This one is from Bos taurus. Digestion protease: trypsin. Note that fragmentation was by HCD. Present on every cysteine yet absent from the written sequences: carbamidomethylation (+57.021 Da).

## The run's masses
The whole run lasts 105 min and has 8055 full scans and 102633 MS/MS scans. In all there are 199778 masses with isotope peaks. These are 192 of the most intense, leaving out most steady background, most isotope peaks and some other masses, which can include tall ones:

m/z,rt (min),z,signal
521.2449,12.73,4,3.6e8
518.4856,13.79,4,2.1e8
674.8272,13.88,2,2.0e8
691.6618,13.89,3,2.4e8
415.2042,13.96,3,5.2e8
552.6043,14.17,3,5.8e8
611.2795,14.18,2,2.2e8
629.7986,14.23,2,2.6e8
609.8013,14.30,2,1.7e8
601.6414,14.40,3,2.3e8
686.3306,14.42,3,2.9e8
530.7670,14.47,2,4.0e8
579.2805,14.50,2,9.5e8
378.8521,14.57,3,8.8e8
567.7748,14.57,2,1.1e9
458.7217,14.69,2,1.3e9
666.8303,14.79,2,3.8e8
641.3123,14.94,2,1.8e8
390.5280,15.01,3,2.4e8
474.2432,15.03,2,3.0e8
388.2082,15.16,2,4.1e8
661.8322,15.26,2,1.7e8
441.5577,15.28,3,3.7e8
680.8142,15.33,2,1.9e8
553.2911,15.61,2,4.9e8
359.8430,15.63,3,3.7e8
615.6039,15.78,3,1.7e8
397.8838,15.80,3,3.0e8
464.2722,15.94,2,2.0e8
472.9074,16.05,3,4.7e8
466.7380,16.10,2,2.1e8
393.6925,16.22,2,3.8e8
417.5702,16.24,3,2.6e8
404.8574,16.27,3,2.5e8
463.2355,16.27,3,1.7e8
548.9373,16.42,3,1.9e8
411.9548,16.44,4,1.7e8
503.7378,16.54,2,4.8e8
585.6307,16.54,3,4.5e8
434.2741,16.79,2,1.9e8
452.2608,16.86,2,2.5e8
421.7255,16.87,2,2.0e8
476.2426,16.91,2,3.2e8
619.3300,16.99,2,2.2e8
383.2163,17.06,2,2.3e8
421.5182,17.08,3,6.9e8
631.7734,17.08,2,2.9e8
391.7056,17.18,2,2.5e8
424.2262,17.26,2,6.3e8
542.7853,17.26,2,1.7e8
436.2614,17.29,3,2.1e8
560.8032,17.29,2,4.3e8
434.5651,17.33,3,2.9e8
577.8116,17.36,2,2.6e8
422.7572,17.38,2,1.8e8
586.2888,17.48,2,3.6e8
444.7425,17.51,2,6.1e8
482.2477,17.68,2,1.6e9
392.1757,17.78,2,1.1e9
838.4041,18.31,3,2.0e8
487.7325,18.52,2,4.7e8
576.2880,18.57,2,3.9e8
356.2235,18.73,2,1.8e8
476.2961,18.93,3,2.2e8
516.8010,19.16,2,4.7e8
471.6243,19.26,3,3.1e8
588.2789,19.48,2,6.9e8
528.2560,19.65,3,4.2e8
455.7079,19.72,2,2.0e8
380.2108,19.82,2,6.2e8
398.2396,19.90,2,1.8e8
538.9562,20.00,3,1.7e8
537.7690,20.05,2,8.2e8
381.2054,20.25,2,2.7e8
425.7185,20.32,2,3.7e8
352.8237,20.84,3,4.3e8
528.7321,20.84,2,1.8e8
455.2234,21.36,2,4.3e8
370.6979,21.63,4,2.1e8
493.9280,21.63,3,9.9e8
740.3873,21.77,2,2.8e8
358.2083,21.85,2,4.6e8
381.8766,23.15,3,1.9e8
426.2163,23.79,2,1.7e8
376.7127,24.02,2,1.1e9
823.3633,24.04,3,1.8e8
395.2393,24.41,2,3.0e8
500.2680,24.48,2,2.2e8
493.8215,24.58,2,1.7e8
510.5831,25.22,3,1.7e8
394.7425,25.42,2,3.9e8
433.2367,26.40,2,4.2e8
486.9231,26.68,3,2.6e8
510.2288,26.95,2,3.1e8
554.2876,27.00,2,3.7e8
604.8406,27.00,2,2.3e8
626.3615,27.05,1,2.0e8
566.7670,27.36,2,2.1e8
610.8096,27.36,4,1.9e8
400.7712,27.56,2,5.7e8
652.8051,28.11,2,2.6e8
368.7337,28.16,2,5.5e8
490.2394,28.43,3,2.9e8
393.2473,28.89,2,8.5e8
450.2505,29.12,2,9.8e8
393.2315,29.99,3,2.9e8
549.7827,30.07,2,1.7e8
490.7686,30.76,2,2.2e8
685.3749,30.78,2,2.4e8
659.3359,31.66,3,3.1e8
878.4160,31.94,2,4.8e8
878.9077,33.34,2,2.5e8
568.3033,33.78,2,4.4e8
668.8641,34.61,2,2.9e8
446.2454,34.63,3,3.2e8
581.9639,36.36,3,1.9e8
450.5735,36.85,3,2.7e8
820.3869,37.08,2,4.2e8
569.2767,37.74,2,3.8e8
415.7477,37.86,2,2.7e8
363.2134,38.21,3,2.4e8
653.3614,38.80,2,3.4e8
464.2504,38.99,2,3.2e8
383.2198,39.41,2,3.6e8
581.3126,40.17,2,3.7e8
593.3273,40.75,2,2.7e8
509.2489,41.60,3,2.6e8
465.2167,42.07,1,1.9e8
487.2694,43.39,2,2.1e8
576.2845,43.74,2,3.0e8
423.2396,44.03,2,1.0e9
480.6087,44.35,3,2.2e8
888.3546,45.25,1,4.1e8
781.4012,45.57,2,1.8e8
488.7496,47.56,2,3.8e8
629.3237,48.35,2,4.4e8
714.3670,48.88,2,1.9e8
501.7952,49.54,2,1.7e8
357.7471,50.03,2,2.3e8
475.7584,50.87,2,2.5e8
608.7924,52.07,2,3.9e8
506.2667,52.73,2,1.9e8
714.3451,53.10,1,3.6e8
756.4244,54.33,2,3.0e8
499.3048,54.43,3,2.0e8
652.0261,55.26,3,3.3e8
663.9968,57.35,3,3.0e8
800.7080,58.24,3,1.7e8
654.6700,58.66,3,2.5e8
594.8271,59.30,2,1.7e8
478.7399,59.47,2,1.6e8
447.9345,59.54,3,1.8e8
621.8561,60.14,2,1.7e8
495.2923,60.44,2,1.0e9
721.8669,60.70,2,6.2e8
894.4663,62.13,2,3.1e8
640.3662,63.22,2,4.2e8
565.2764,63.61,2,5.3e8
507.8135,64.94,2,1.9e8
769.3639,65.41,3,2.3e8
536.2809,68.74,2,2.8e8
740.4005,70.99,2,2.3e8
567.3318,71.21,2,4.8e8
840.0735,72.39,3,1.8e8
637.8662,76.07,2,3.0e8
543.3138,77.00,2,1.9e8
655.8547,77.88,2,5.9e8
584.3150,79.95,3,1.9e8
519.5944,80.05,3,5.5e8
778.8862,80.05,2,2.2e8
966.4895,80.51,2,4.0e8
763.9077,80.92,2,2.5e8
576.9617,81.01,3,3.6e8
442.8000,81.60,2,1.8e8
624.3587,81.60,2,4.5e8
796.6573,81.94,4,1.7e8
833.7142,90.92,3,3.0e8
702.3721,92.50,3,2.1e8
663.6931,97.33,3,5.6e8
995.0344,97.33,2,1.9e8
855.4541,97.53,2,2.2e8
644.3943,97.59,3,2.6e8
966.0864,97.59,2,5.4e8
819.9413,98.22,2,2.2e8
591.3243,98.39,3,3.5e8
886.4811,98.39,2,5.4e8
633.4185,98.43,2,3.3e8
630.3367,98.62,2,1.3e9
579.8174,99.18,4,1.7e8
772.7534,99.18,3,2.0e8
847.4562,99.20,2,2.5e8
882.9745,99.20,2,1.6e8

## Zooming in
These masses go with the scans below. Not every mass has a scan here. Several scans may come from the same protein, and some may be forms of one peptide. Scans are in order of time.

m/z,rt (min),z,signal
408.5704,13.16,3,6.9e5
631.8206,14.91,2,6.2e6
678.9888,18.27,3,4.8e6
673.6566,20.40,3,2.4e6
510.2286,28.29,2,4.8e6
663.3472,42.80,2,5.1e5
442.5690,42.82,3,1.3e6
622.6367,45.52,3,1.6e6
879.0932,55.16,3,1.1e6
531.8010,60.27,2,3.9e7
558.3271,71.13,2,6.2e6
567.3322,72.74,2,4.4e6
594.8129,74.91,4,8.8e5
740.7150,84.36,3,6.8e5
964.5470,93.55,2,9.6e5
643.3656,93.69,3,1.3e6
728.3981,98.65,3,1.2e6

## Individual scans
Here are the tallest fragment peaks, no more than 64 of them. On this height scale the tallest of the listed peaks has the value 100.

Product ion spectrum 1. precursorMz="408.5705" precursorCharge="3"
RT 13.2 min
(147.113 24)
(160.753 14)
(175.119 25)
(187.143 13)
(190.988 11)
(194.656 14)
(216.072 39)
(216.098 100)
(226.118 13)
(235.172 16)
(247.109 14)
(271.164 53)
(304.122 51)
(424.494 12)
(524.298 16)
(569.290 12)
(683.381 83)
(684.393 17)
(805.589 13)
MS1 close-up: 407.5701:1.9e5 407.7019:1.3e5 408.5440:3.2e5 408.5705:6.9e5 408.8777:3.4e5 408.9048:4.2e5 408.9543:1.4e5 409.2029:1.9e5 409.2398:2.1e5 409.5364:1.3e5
Peak annotations:
y1: 175.12
b4^2+: 271.16
b4-NH3: 524.30
y6: 683.38
Peptide: LRRDPQVSPR - about even

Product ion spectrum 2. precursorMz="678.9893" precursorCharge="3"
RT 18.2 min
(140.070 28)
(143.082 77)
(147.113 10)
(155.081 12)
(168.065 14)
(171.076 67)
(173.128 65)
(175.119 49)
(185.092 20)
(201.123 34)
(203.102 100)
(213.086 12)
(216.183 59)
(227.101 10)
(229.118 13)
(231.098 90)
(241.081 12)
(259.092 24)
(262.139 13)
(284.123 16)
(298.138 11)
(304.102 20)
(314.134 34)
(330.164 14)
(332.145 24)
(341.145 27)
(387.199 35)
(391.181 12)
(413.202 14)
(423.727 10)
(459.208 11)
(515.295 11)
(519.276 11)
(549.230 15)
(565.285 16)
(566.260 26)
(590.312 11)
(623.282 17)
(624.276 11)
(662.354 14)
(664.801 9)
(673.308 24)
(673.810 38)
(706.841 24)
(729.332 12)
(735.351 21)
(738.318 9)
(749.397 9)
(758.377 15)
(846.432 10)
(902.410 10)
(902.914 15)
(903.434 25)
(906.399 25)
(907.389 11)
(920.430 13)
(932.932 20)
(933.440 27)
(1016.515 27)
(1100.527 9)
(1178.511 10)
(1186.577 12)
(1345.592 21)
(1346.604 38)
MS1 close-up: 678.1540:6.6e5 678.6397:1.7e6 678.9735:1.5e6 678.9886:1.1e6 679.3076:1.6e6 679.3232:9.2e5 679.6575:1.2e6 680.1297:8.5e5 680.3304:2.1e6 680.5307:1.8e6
Peak annotations:
a2: 143.08
b2: 171.08
y1: 175.12
b3: 284.12
b4: 341.15
y3: 387.20
y7^2+: 423.73
y4: 515.30
b6-NH3: 549.23
y10^2+: 565.29
b6: 566.26
b7: 623.28
y5: 662.35
precursor-NH3^3+: 673.31
y13^2+: 706.84
y14^2+: 735.35
y6: 749.40
y7: 846.43
b10: 906.40
y18^2+: 932.93
y18^2+ M+1: 933.44
y9: 1016.52
y11: 1186.58
Peptide: GP(ox)P(ox)GPQGP(ox)P(ox)GP(ox)P(ox)GPSFKPDR - more likely than not

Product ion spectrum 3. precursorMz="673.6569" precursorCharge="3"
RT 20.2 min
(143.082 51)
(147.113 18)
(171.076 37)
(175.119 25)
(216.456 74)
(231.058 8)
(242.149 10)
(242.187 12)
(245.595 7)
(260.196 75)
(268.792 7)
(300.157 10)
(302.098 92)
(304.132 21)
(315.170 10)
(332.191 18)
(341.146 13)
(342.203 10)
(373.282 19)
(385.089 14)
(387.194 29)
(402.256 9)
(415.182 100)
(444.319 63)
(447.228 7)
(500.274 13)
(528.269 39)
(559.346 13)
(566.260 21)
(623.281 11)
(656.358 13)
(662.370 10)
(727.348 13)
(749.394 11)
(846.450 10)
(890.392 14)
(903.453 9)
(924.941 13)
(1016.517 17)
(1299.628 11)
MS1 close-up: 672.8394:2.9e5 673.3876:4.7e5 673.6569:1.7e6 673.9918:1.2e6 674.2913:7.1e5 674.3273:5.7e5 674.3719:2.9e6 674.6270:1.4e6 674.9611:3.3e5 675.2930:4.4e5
Peak annotations:
a2: 143.08
b2: 171.08
y1: 175.12
b4: 341.15
y3: 387.19
b6: 566.26
b7: 623.28
y5: 662.37
y14^2+: 727.35
y6: 749.39
y7: 846.45
b10: 890.39
y8: 903.45
y18^2+: 924.94
y9: 1016.52
y12: 1299.63
Peptide: GP(ox)P(ox)GPQGPP(ox)GP(ox)P(ox)GPSFKPDR - more likely than not; else GP(ox)P(ox)GPQGP(ox)P(ox)GPP(ox)GPSFKPDR - less likely
Positional isomers that this scan does not fully resolve.

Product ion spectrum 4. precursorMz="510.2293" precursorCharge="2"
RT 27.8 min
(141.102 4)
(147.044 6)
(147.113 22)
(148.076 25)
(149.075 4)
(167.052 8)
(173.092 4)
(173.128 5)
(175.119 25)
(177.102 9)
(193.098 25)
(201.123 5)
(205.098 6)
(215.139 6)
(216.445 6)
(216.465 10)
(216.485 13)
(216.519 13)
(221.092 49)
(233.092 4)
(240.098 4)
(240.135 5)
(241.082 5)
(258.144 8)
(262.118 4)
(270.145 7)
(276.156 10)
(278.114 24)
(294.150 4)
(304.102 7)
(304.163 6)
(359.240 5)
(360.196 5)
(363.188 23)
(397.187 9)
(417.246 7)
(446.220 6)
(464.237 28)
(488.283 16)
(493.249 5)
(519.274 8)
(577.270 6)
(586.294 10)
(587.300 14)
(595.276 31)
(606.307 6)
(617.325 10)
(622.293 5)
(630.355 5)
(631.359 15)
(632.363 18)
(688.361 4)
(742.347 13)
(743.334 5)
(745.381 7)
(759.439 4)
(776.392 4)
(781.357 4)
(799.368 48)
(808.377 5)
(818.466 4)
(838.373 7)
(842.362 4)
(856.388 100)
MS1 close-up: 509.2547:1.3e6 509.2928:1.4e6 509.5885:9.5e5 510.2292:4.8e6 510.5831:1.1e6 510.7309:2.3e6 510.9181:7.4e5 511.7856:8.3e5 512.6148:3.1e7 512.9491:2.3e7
Peak annotations:
y1: 147.11
internal-GF-CO: 177.10
a2: 193.10
internal-GF: 205.10
b2: 221.09
y2-H2O: 258.14
internal-GGF: 262.12
y2: 276.16
b3: 278.11
y3: 363.19
y4-H2O: 446.22
y4: 464.24
y5-H2O: 577.27
y5: 595.28
y6: 742.35
y7-H2O: 781.36
y7: 799.37
y8-H2O: 838.37
y8: 856.39
Peptide: YGGFMTSEK - almost certain
Looks chimeric with: VGGHAAEYGAEALER, 3+, precursor 510.58. Ions: y1 175.12, y2 304.16, y3 417.25, y4 488.28, b6 493.25, y5 617.33, b7 622.29, y6 688.36, y7 745.38

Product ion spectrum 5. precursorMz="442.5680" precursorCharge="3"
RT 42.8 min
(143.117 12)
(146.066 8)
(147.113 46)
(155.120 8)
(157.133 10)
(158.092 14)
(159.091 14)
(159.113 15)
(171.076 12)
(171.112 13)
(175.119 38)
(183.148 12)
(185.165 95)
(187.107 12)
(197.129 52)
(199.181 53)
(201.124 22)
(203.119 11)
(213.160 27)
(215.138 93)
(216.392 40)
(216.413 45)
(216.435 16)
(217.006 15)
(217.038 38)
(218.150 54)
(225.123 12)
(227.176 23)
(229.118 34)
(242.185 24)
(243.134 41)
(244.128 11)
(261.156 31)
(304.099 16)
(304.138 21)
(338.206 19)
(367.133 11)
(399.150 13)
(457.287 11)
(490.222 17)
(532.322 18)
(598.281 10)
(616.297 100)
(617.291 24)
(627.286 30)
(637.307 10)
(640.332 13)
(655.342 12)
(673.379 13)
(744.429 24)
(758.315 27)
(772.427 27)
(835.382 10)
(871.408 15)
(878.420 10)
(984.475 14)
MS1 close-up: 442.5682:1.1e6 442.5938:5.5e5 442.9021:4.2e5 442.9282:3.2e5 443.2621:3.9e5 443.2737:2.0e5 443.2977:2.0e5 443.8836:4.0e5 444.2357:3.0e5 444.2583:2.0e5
Peak annotations:
y1: 147.11
a2: 185.17
b2: 213.16
y2-NH3: 244.13
y2: 261.16
internal-HND: 367.13
y4: 490.22
y5: 627.29
y6: 758.32
y7: 871.41
Peptide: LVELLMHNDNK - almost certain

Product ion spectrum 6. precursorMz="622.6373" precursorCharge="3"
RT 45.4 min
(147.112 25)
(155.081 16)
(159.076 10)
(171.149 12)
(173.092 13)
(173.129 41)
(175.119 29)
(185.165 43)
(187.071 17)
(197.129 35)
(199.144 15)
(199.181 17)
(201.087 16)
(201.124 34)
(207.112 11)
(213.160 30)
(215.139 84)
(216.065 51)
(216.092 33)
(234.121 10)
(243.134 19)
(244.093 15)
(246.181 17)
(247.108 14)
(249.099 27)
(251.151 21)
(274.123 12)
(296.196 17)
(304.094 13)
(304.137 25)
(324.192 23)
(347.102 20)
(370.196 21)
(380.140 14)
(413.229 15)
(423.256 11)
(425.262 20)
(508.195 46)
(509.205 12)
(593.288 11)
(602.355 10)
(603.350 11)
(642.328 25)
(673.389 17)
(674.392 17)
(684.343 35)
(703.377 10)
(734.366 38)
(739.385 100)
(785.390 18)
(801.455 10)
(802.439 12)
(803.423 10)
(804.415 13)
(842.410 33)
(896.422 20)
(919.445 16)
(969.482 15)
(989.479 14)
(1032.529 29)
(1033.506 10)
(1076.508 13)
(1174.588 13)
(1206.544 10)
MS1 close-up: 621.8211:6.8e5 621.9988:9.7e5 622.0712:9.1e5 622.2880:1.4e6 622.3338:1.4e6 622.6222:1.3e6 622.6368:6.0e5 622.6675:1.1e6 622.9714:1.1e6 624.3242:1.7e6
Peak annotations:
y1: 175.12
y3^2+: 207.11
b2: 249.10
y7^2+: 370.20
b3: 380.14
y3: 413.23
b4: 508.20
y6: 642.33
b6: 734.37
y7: 739.39
y9: 969.48
b10-H2O: 1206.54
Peptide: (pyro)-QHMQLLYTEPGATHTR - almost certain
Looks chimeric with: LSLCGEESFGTGSDHIR, 3+, precursor 622.29. Ions: b2 201.12, y3 425.26, y6 684.34, y7 785.39, y8 842.41, y9 989.48, y10 1076.51

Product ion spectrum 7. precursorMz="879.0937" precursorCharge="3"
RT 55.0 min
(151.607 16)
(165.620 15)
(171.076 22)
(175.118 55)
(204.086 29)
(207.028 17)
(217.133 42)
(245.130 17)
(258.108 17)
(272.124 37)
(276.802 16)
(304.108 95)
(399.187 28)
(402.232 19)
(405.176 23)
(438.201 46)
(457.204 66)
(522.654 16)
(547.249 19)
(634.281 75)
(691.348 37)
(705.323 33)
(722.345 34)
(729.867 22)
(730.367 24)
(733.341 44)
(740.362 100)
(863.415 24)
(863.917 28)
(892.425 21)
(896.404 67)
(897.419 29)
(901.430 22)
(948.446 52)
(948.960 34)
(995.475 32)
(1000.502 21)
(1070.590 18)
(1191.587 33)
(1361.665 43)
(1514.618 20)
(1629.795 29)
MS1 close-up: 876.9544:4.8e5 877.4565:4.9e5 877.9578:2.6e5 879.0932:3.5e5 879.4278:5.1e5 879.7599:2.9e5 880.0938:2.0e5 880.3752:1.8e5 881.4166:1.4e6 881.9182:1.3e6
Peak annotations:
internal-P(ox)G: 171.08
y1: 175.12
internal-EQ: 258.11
b3: 272.12
b5: 457.20
y4: 547.25
y5: 634.28
b8-H2O: 722.35
y13^2+: 729.87
y13^2+ M+1: 730.37
y6: 733.34
b8: 740.36
y16^2+: 863.42
y16^2+ M+1: 863.92
b10-H2O: 892.43
y7: 896.40
y18^2+: 948.45
y8: 995.48
y10: 1191.59
y12: 1361.67
Peptide: DGVGQP(ox)GLP(ox)GPP(ox)GPP(ox)GPVVYVSEQDR - more likely than not

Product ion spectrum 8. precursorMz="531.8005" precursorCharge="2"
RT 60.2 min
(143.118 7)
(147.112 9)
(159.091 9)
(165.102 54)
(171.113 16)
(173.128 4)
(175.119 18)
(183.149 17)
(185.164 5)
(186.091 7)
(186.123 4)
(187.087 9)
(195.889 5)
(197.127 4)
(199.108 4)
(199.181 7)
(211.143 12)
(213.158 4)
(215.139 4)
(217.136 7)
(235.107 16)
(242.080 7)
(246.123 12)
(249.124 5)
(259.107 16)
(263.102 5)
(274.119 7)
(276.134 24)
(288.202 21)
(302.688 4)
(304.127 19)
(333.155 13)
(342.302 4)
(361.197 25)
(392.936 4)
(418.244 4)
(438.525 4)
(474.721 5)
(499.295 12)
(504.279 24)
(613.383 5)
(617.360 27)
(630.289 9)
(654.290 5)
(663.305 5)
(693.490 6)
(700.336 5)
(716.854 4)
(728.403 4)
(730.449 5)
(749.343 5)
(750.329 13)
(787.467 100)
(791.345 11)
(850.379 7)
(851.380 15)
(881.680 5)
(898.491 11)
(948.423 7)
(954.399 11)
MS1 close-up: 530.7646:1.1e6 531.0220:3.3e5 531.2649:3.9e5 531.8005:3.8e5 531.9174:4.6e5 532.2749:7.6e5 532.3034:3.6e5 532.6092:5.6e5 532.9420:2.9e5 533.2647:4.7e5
Peak annotations:
y1: 175.12
b2-NH3: 259.11
b2: 276.13
y2: 288.20
b3: 333.16
y4: 504.28
y5: 617.36
y6: 730.45
y7: 787.47
y8-NH3: 898.49
Peptide: FQGLISELR - almost certain

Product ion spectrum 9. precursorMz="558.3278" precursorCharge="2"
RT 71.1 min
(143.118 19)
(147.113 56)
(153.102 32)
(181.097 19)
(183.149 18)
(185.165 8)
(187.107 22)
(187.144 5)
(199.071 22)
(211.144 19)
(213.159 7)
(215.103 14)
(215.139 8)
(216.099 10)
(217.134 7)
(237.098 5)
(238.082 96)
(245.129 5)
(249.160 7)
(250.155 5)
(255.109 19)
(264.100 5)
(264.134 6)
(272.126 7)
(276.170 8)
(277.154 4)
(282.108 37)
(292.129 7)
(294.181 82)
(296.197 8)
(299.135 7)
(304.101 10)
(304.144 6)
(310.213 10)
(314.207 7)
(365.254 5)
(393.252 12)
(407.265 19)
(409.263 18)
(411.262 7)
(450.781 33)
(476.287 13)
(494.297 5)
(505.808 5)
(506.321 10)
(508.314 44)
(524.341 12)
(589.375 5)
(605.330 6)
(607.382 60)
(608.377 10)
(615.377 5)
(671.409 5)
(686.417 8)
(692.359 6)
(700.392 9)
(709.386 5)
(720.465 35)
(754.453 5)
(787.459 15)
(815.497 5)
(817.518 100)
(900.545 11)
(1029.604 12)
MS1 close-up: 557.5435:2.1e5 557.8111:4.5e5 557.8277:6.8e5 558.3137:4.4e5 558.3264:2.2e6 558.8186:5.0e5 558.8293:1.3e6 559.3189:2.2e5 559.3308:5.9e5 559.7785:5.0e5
Peak annotations:
y1: 147.11
internal-T(-h2o)P-CO: 153.10
internal-T(-h2o)P: 181.10
internal-PL-CO: 183.15
internal-LV-CO: 185.17
internal-TL-CO: 187.14
b2-NH3: 199.07
internal-PL: 211.14
internal-LV: 213.16
internal-TL: 215.14
b2: 216.10
y2-H2O: 276.17
y2-NH3: 277.15
b3-NH3: 282.11
y2: 294.18
internal-LVT-H2O: 296.20
b3: 299.14
internal-PLV: 310.21
internal-LVT: 314.21
internal-T(-h2o)PLV: 393.25
y3: 407.27
y7^2+: 409.26
internal-PLVT: 411.26
y8^2+: 450.78
y9-H2O^2+: 505.81
y4: 508.31
internal-PLVTL: 524.34
y5-H2O: 589.38
y5: 607.38
internal-PLVTLF: 671.41
b7-NH3: 692.36
b7: 709.39
y6: 720.47
y7: 817.52
Peptide: SQT(-h2o)PLVTLFK - highly likely

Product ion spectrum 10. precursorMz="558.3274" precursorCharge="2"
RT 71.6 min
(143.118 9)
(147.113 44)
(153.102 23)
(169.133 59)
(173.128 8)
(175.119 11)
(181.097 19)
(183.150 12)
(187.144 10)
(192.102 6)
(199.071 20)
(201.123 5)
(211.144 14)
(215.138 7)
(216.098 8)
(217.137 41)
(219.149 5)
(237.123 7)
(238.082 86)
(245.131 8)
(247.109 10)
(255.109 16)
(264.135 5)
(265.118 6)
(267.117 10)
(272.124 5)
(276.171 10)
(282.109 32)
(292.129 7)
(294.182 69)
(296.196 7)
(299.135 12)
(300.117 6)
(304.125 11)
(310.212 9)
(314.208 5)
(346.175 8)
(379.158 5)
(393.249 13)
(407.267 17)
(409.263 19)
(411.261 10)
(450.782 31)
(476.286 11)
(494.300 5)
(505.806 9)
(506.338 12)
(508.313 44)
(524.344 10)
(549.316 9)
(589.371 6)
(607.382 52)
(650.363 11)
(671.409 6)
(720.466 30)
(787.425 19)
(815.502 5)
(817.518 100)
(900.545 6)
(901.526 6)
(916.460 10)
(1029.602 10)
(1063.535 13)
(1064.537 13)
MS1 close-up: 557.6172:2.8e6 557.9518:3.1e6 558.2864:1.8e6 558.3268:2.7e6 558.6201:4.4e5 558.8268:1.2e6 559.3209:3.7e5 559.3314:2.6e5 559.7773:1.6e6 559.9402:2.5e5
The same precursor as scan 9. Recurring here: that scan's y2, y3, y4, y5, y6, y7, y7^2+ and y8^2+.
Peak annotations:
y1: 147.11
internal-T(-h2o)P-CO: 153.10
internal-VT-CO: 173.13
internal-T(-h2o)P: 181.10
internal-PL-CO: 183.15
internal-TL-CO: 187.14
b2-NH3: 199.07
internal-VT: 201.12
internal-PL: 211.14
internal-TL: 215.14
b2: 216.10
y2-H2O: 276.17
b3-NH3: 282.11
y2: 294.18
internal-LVT-H2O: 296.20
b3: 299.14
internal-PLV: 310.21
internal-LVT: 314.21
b4-NH3: 379.16
internal-T(-h2o)PLV: 393.25
y3: 407.27
y7^2+: 409.26
internal-PLVT: 411.26
y8^2+: 450.78
y9-H2O^2+: 505.81
y4: 508.31
internal-PLVTL: 524.34
precursor-H2O^2+: 549.32
y5-H2O: 589.37
y5: 607.38
internal-PLVTLF: 671.41
y6: 720.47
y7: 817.52
Peptide: SQT(-h2o)PLVTLFK - highly likely

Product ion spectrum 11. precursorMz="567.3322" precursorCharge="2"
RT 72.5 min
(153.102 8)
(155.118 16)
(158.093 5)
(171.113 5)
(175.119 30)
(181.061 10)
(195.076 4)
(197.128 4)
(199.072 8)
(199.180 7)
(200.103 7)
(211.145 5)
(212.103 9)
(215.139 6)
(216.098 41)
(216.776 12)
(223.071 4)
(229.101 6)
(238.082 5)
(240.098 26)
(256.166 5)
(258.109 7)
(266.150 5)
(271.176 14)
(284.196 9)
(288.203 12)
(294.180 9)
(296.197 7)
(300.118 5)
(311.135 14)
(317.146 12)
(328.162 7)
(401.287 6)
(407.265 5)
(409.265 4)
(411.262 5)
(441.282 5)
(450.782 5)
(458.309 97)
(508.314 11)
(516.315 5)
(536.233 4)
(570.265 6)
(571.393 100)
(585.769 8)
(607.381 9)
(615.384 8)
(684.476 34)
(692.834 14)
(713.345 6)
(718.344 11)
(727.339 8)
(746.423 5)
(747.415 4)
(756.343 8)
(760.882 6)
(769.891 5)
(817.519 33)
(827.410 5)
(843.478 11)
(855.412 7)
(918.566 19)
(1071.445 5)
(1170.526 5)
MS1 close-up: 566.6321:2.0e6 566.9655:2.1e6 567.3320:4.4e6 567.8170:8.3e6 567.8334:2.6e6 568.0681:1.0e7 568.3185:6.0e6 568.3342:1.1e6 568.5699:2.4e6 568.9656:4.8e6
Relative to scan 9, the neutral mass is about 18.01 Da heavier. Recurring here: scan 9's b2, y2, y3, y4, y5, y7 and y7^2+. Shifted by that mass: that scan's b3 to 317.15.
Peak annotations:
b2-NH3: 199.07
b2: 216.10
y2: 294.18
b3-NH3: 300.12
b3: 317.15
y3: 407.27
y7^2+: 409.27
internal-TPLV: 411.26
y8-H2O^2+: 450.78
y4: 508.31
y5: 607.38
y7: 817.52
y8: 918.57
Peptide: SQTPLVTLFK - almost certain
Looks chimeric with: SPNRDWVPMVVELR, 3+, precursor 566.63. Ions: y1 175.12, y2 288.20, y4 516.32, b5 570.27, y5 615.38, y6 746.42, b6 756.34, y7 843.48, b7 855.41

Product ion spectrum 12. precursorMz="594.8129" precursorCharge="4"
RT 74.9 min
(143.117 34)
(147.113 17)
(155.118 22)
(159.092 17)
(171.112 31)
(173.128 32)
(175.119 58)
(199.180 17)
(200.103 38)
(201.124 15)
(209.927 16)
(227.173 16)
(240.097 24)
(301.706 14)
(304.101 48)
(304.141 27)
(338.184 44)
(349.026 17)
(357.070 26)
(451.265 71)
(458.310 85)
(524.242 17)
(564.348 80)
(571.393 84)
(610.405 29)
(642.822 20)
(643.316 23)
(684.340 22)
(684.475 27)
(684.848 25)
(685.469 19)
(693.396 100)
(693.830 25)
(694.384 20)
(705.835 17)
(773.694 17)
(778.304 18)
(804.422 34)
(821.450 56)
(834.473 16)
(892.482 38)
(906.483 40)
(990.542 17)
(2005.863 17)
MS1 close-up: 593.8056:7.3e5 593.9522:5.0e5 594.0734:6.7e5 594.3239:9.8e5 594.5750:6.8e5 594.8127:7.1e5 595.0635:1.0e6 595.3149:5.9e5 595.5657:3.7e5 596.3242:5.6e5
Peak annotations:
y1: 175.12
y2: 338.18
y3: 451.27
y4: 564.35
b5: 610.41
b11^2+: 642.82
b12-H2O^2+: 684.34
b12-H2O^2+ M+1: 684.85
y5: 693.40
y12-NH3^2+: 705.84
y6-NH3: 804.42
y6: 821.45
y7: 892.48
Peptide: RINLLSHDYGDTVAQELLYR - highly likely

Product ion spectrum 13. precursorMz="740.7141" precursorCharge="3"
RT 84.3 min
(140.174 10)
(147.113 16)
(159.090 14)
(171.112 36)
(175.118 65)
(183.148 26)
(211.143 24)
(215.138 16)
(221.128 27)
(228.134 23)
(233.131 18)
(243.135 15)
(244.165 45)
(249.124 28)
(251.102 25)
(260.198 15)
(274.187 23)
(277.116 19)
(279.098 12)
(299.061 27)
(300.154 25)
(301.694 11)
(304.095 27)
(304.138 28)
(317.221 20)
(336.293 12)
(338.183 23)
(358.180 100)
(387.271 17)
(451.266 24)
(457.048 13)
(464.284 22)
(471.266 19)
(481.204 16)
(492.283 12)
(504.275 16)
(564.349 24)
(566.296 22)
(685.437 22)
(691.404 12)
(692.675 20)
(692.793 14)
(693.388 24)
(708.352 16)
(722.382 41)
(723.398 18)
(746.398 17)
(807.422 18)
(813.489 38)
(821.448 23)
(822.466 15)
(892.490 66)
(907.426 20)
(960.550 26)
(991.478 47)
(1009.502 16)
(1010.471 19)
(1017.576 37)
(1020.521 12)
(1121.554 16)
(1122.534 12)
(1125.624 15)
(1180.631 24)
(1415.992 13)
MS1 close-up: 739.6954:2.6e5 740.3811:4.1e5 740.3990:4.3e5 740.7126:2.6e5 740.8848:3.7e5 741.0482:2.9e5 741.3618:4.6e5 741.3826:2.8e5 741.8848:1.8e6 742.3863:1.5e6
Compared with scan 12, the neutral mass is about 156.10 Da lighter. The peaks in common include scan 12's y1, y2, y3, y4, y5, y6 and y7.
Peak annotations:
y1: 175.12
b2: 228.13
y2: 338.18
y3: 451.27
y4: 564.35
y5: 693.39
y6: 821.45
y7: 892.49
Peptide: INLLSHDYGDTVAQELLYR - highly likely

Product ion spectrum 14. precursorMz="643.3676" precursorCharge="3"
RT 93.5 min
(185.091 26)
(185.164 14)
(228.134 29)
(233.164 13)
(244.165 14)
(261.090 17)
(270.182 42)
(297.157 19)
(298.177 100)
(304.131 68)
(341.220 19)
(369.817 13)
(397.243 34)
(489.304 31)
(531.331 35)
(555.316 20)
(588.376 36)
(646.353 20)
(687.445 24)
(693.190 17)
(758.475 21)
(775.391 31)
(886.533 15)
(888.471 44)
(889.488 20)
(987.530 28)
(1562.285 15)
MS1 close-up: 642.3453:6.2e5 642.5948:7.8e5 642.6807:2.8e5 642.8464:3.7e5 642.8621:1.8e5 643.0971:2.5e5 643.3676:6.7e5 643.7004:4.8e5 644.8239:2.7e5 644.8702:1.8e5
Peak annotations:
b3: 228.13
internal-GVL: 270.18
internal-PAQ: 297.16
b4: 341.22
y5: 489.30
y6: 588.38
y7: 687.45
y8: 758.48
y9: 886.53
Peptide: AGVLFAVTDPAQAVVSVGVK - highly likely

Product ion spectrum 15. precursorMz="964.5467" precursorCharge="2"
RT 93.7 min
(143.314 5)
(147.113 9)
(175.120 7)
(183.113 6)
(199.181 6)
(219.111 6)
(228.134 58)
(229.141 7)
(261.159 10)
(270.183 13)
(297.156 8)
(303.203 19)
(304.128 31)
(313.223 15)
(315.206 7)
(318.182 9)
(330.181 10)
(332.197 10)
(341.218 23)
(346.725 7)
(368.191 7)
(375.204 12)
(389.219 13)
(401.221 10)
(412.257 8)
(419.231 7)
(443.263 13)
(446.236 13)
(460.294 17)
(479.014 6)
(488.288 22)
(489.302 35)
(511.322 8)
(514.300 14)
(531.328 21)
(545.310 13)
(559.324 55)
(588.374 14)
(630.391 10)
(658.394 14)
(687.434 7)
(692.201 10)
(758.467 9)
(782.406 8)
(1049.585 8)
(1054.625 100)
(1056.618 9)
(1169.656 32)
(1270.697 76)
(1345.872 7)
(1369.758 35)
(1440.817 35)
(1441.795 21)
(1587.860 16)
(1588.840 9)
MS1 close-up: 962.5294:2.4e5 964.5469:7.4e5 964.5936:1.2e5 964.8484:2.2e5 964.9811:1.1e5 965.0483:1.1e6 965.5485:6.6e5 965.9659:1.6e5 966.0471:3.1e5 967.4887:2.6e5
The same neutral mass as scan 14, at another charge and at about the same time. Recurring here: scan 14's b3, b4, y5, y6, y7 and y8.
Peak annotations:
y1: 147.11
internal-FA: 219.11
b3: 228.13
internal-LF: 261.16
internal-GVL: 270.18
internal-PAQ: 297.16
y3: 303.20
a4: 313.22
internal-FAV: 318.18
internal-LFA: 332.20
b4: 341.22
internal-PAQA: 368.19
internal-FAVT: 419.23
a5: 460.29
b5: 488.29
y5: 489.30
a6: 531.33
b6: 559.32
y6: 588.37
b7: 658.39
y7: 687.43
y8: 758.47
y11: 1054.63
y12: 1169.66
y13: 1270.70
y14: 1369.76
y15: 1440.82
y16: 1587.86
Peptide: AGVLFAVTDPAQAVVSVGVK - almost certain

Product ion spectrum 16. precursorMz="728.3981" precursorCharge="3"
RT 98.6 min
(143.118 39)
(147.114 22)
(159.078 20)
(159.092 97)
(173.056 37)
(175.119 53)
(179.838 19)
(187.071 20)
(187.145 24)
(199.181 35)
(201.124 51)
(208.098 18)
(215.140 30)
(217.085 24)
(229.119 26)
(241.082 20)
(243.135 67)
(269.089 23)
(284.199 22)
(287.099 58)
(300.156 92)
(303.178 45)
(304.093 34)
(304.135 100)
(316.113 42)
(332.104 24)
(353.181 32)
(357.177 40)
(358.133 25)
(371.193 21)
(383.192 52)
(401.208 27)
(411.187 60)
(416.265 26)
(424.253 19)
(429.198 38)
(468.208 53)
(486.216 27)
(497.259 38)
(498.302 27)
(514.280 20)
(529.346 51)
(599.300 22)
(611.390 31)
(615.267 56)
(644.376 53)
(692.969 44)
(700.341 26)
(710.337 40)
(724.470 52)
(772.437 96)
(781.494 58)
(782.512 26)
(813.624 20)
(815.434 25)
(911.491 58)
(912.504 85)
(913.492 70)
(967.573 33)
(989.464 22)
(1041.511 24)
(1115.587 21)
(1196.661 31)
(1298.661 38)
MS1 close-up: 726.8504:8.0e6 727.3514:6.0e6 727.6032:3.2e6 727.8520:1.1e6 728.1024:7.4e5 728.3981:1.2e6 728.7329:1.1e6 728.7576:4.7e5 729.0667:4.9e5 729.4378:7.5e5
Peak annotations:
imm W: 159.09
y1: 175.12
internal-LLG: 284.20
y2: 303.18
internal-DIQ: 357.18
y3: 416.27
b4: 498.30
y4: 529.35
b5: 611.39
y5: 644.38
b6: 724.47
y6: 772.44
b7: 781.49
b8: 967.57
y9: 1115.59
b11: 1298.66
Peptide: RLVELLGWTDDIQDLIQR - almost certain

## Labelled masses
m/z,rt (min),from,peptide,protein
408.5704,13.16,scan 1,LRRDPQVSPR (uncertain),"COL18A1, if the peptide is right"
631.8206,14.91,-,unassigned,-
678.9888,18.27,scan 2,GP(ox)P(ox)GPQGP(ox)P(ox)GP(ox)P(ox)GPSFKPDR (uncertain),"COL18A1, if the peptide is right"
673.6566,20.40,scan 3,GP(ox)P(ox)GPQGPP(ox)GP(ox)P(ox)GPSFKPDR (uncertain),"COL18A1, if the peptide is right"
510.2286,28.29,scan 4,YGGFMTSEK,POMC
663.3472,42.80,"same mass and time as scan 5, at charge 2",LVELLMHNDNK,KPNA6
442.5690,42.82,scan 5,LVELLMHNDNK,KPNA6
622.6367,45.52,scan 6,(pyro)-QHMQLLYTEPGATHTR,COL18A1
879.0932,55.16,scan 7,DGVGQP(ox)GLP(ox)GPP(ox)GPP(ox)GPVVYVSEQDR (uncertain),"COL18A1, if the peptide is right"
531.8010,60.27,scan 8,FQGLISELR,COL18A1
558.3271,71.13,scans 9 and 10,SQT(-h2o)PLVTLFK,POMC
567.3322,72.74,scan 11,SQTPLVTLFK,POMC
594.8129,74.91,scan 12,RINLLSHDYGDTVAQELLYR,MEST
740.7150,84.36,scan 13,INLLSHDYGDTVAQELLYR,MEST
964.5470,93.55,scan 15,AGVLFAVTDPAQAVVSVGVK,COL18A1
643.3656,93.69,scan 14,AGVLFAVTDPAQAVVSVGVK,COL18A1
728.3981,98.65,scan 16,RLVELLGWTDDIQDLIQR,SIRT3

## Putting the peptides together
- Scans 4, 9, 10 and 11: 2 peptides of Pro-opiomelanocortin (POMC, P01190). These scans cover residues 235-253 of its 265 residues.
- Scans 6, 8, 14 and 15: 3 peptides of Collagen type XVIII alpha 1 chain (COL18A1, F1N6W9). These scans cover residues 538-557, 566-581 and 649-657 of its 1761 residues. Scans 1, 2, 3 and 7 may belong here too.
- Scans 12 and 13: 2 peptides of Mesoderm-specific transcript homolog protein (MEST, Q2HJM9). These scans cover residues 140-159 of its 335 residues.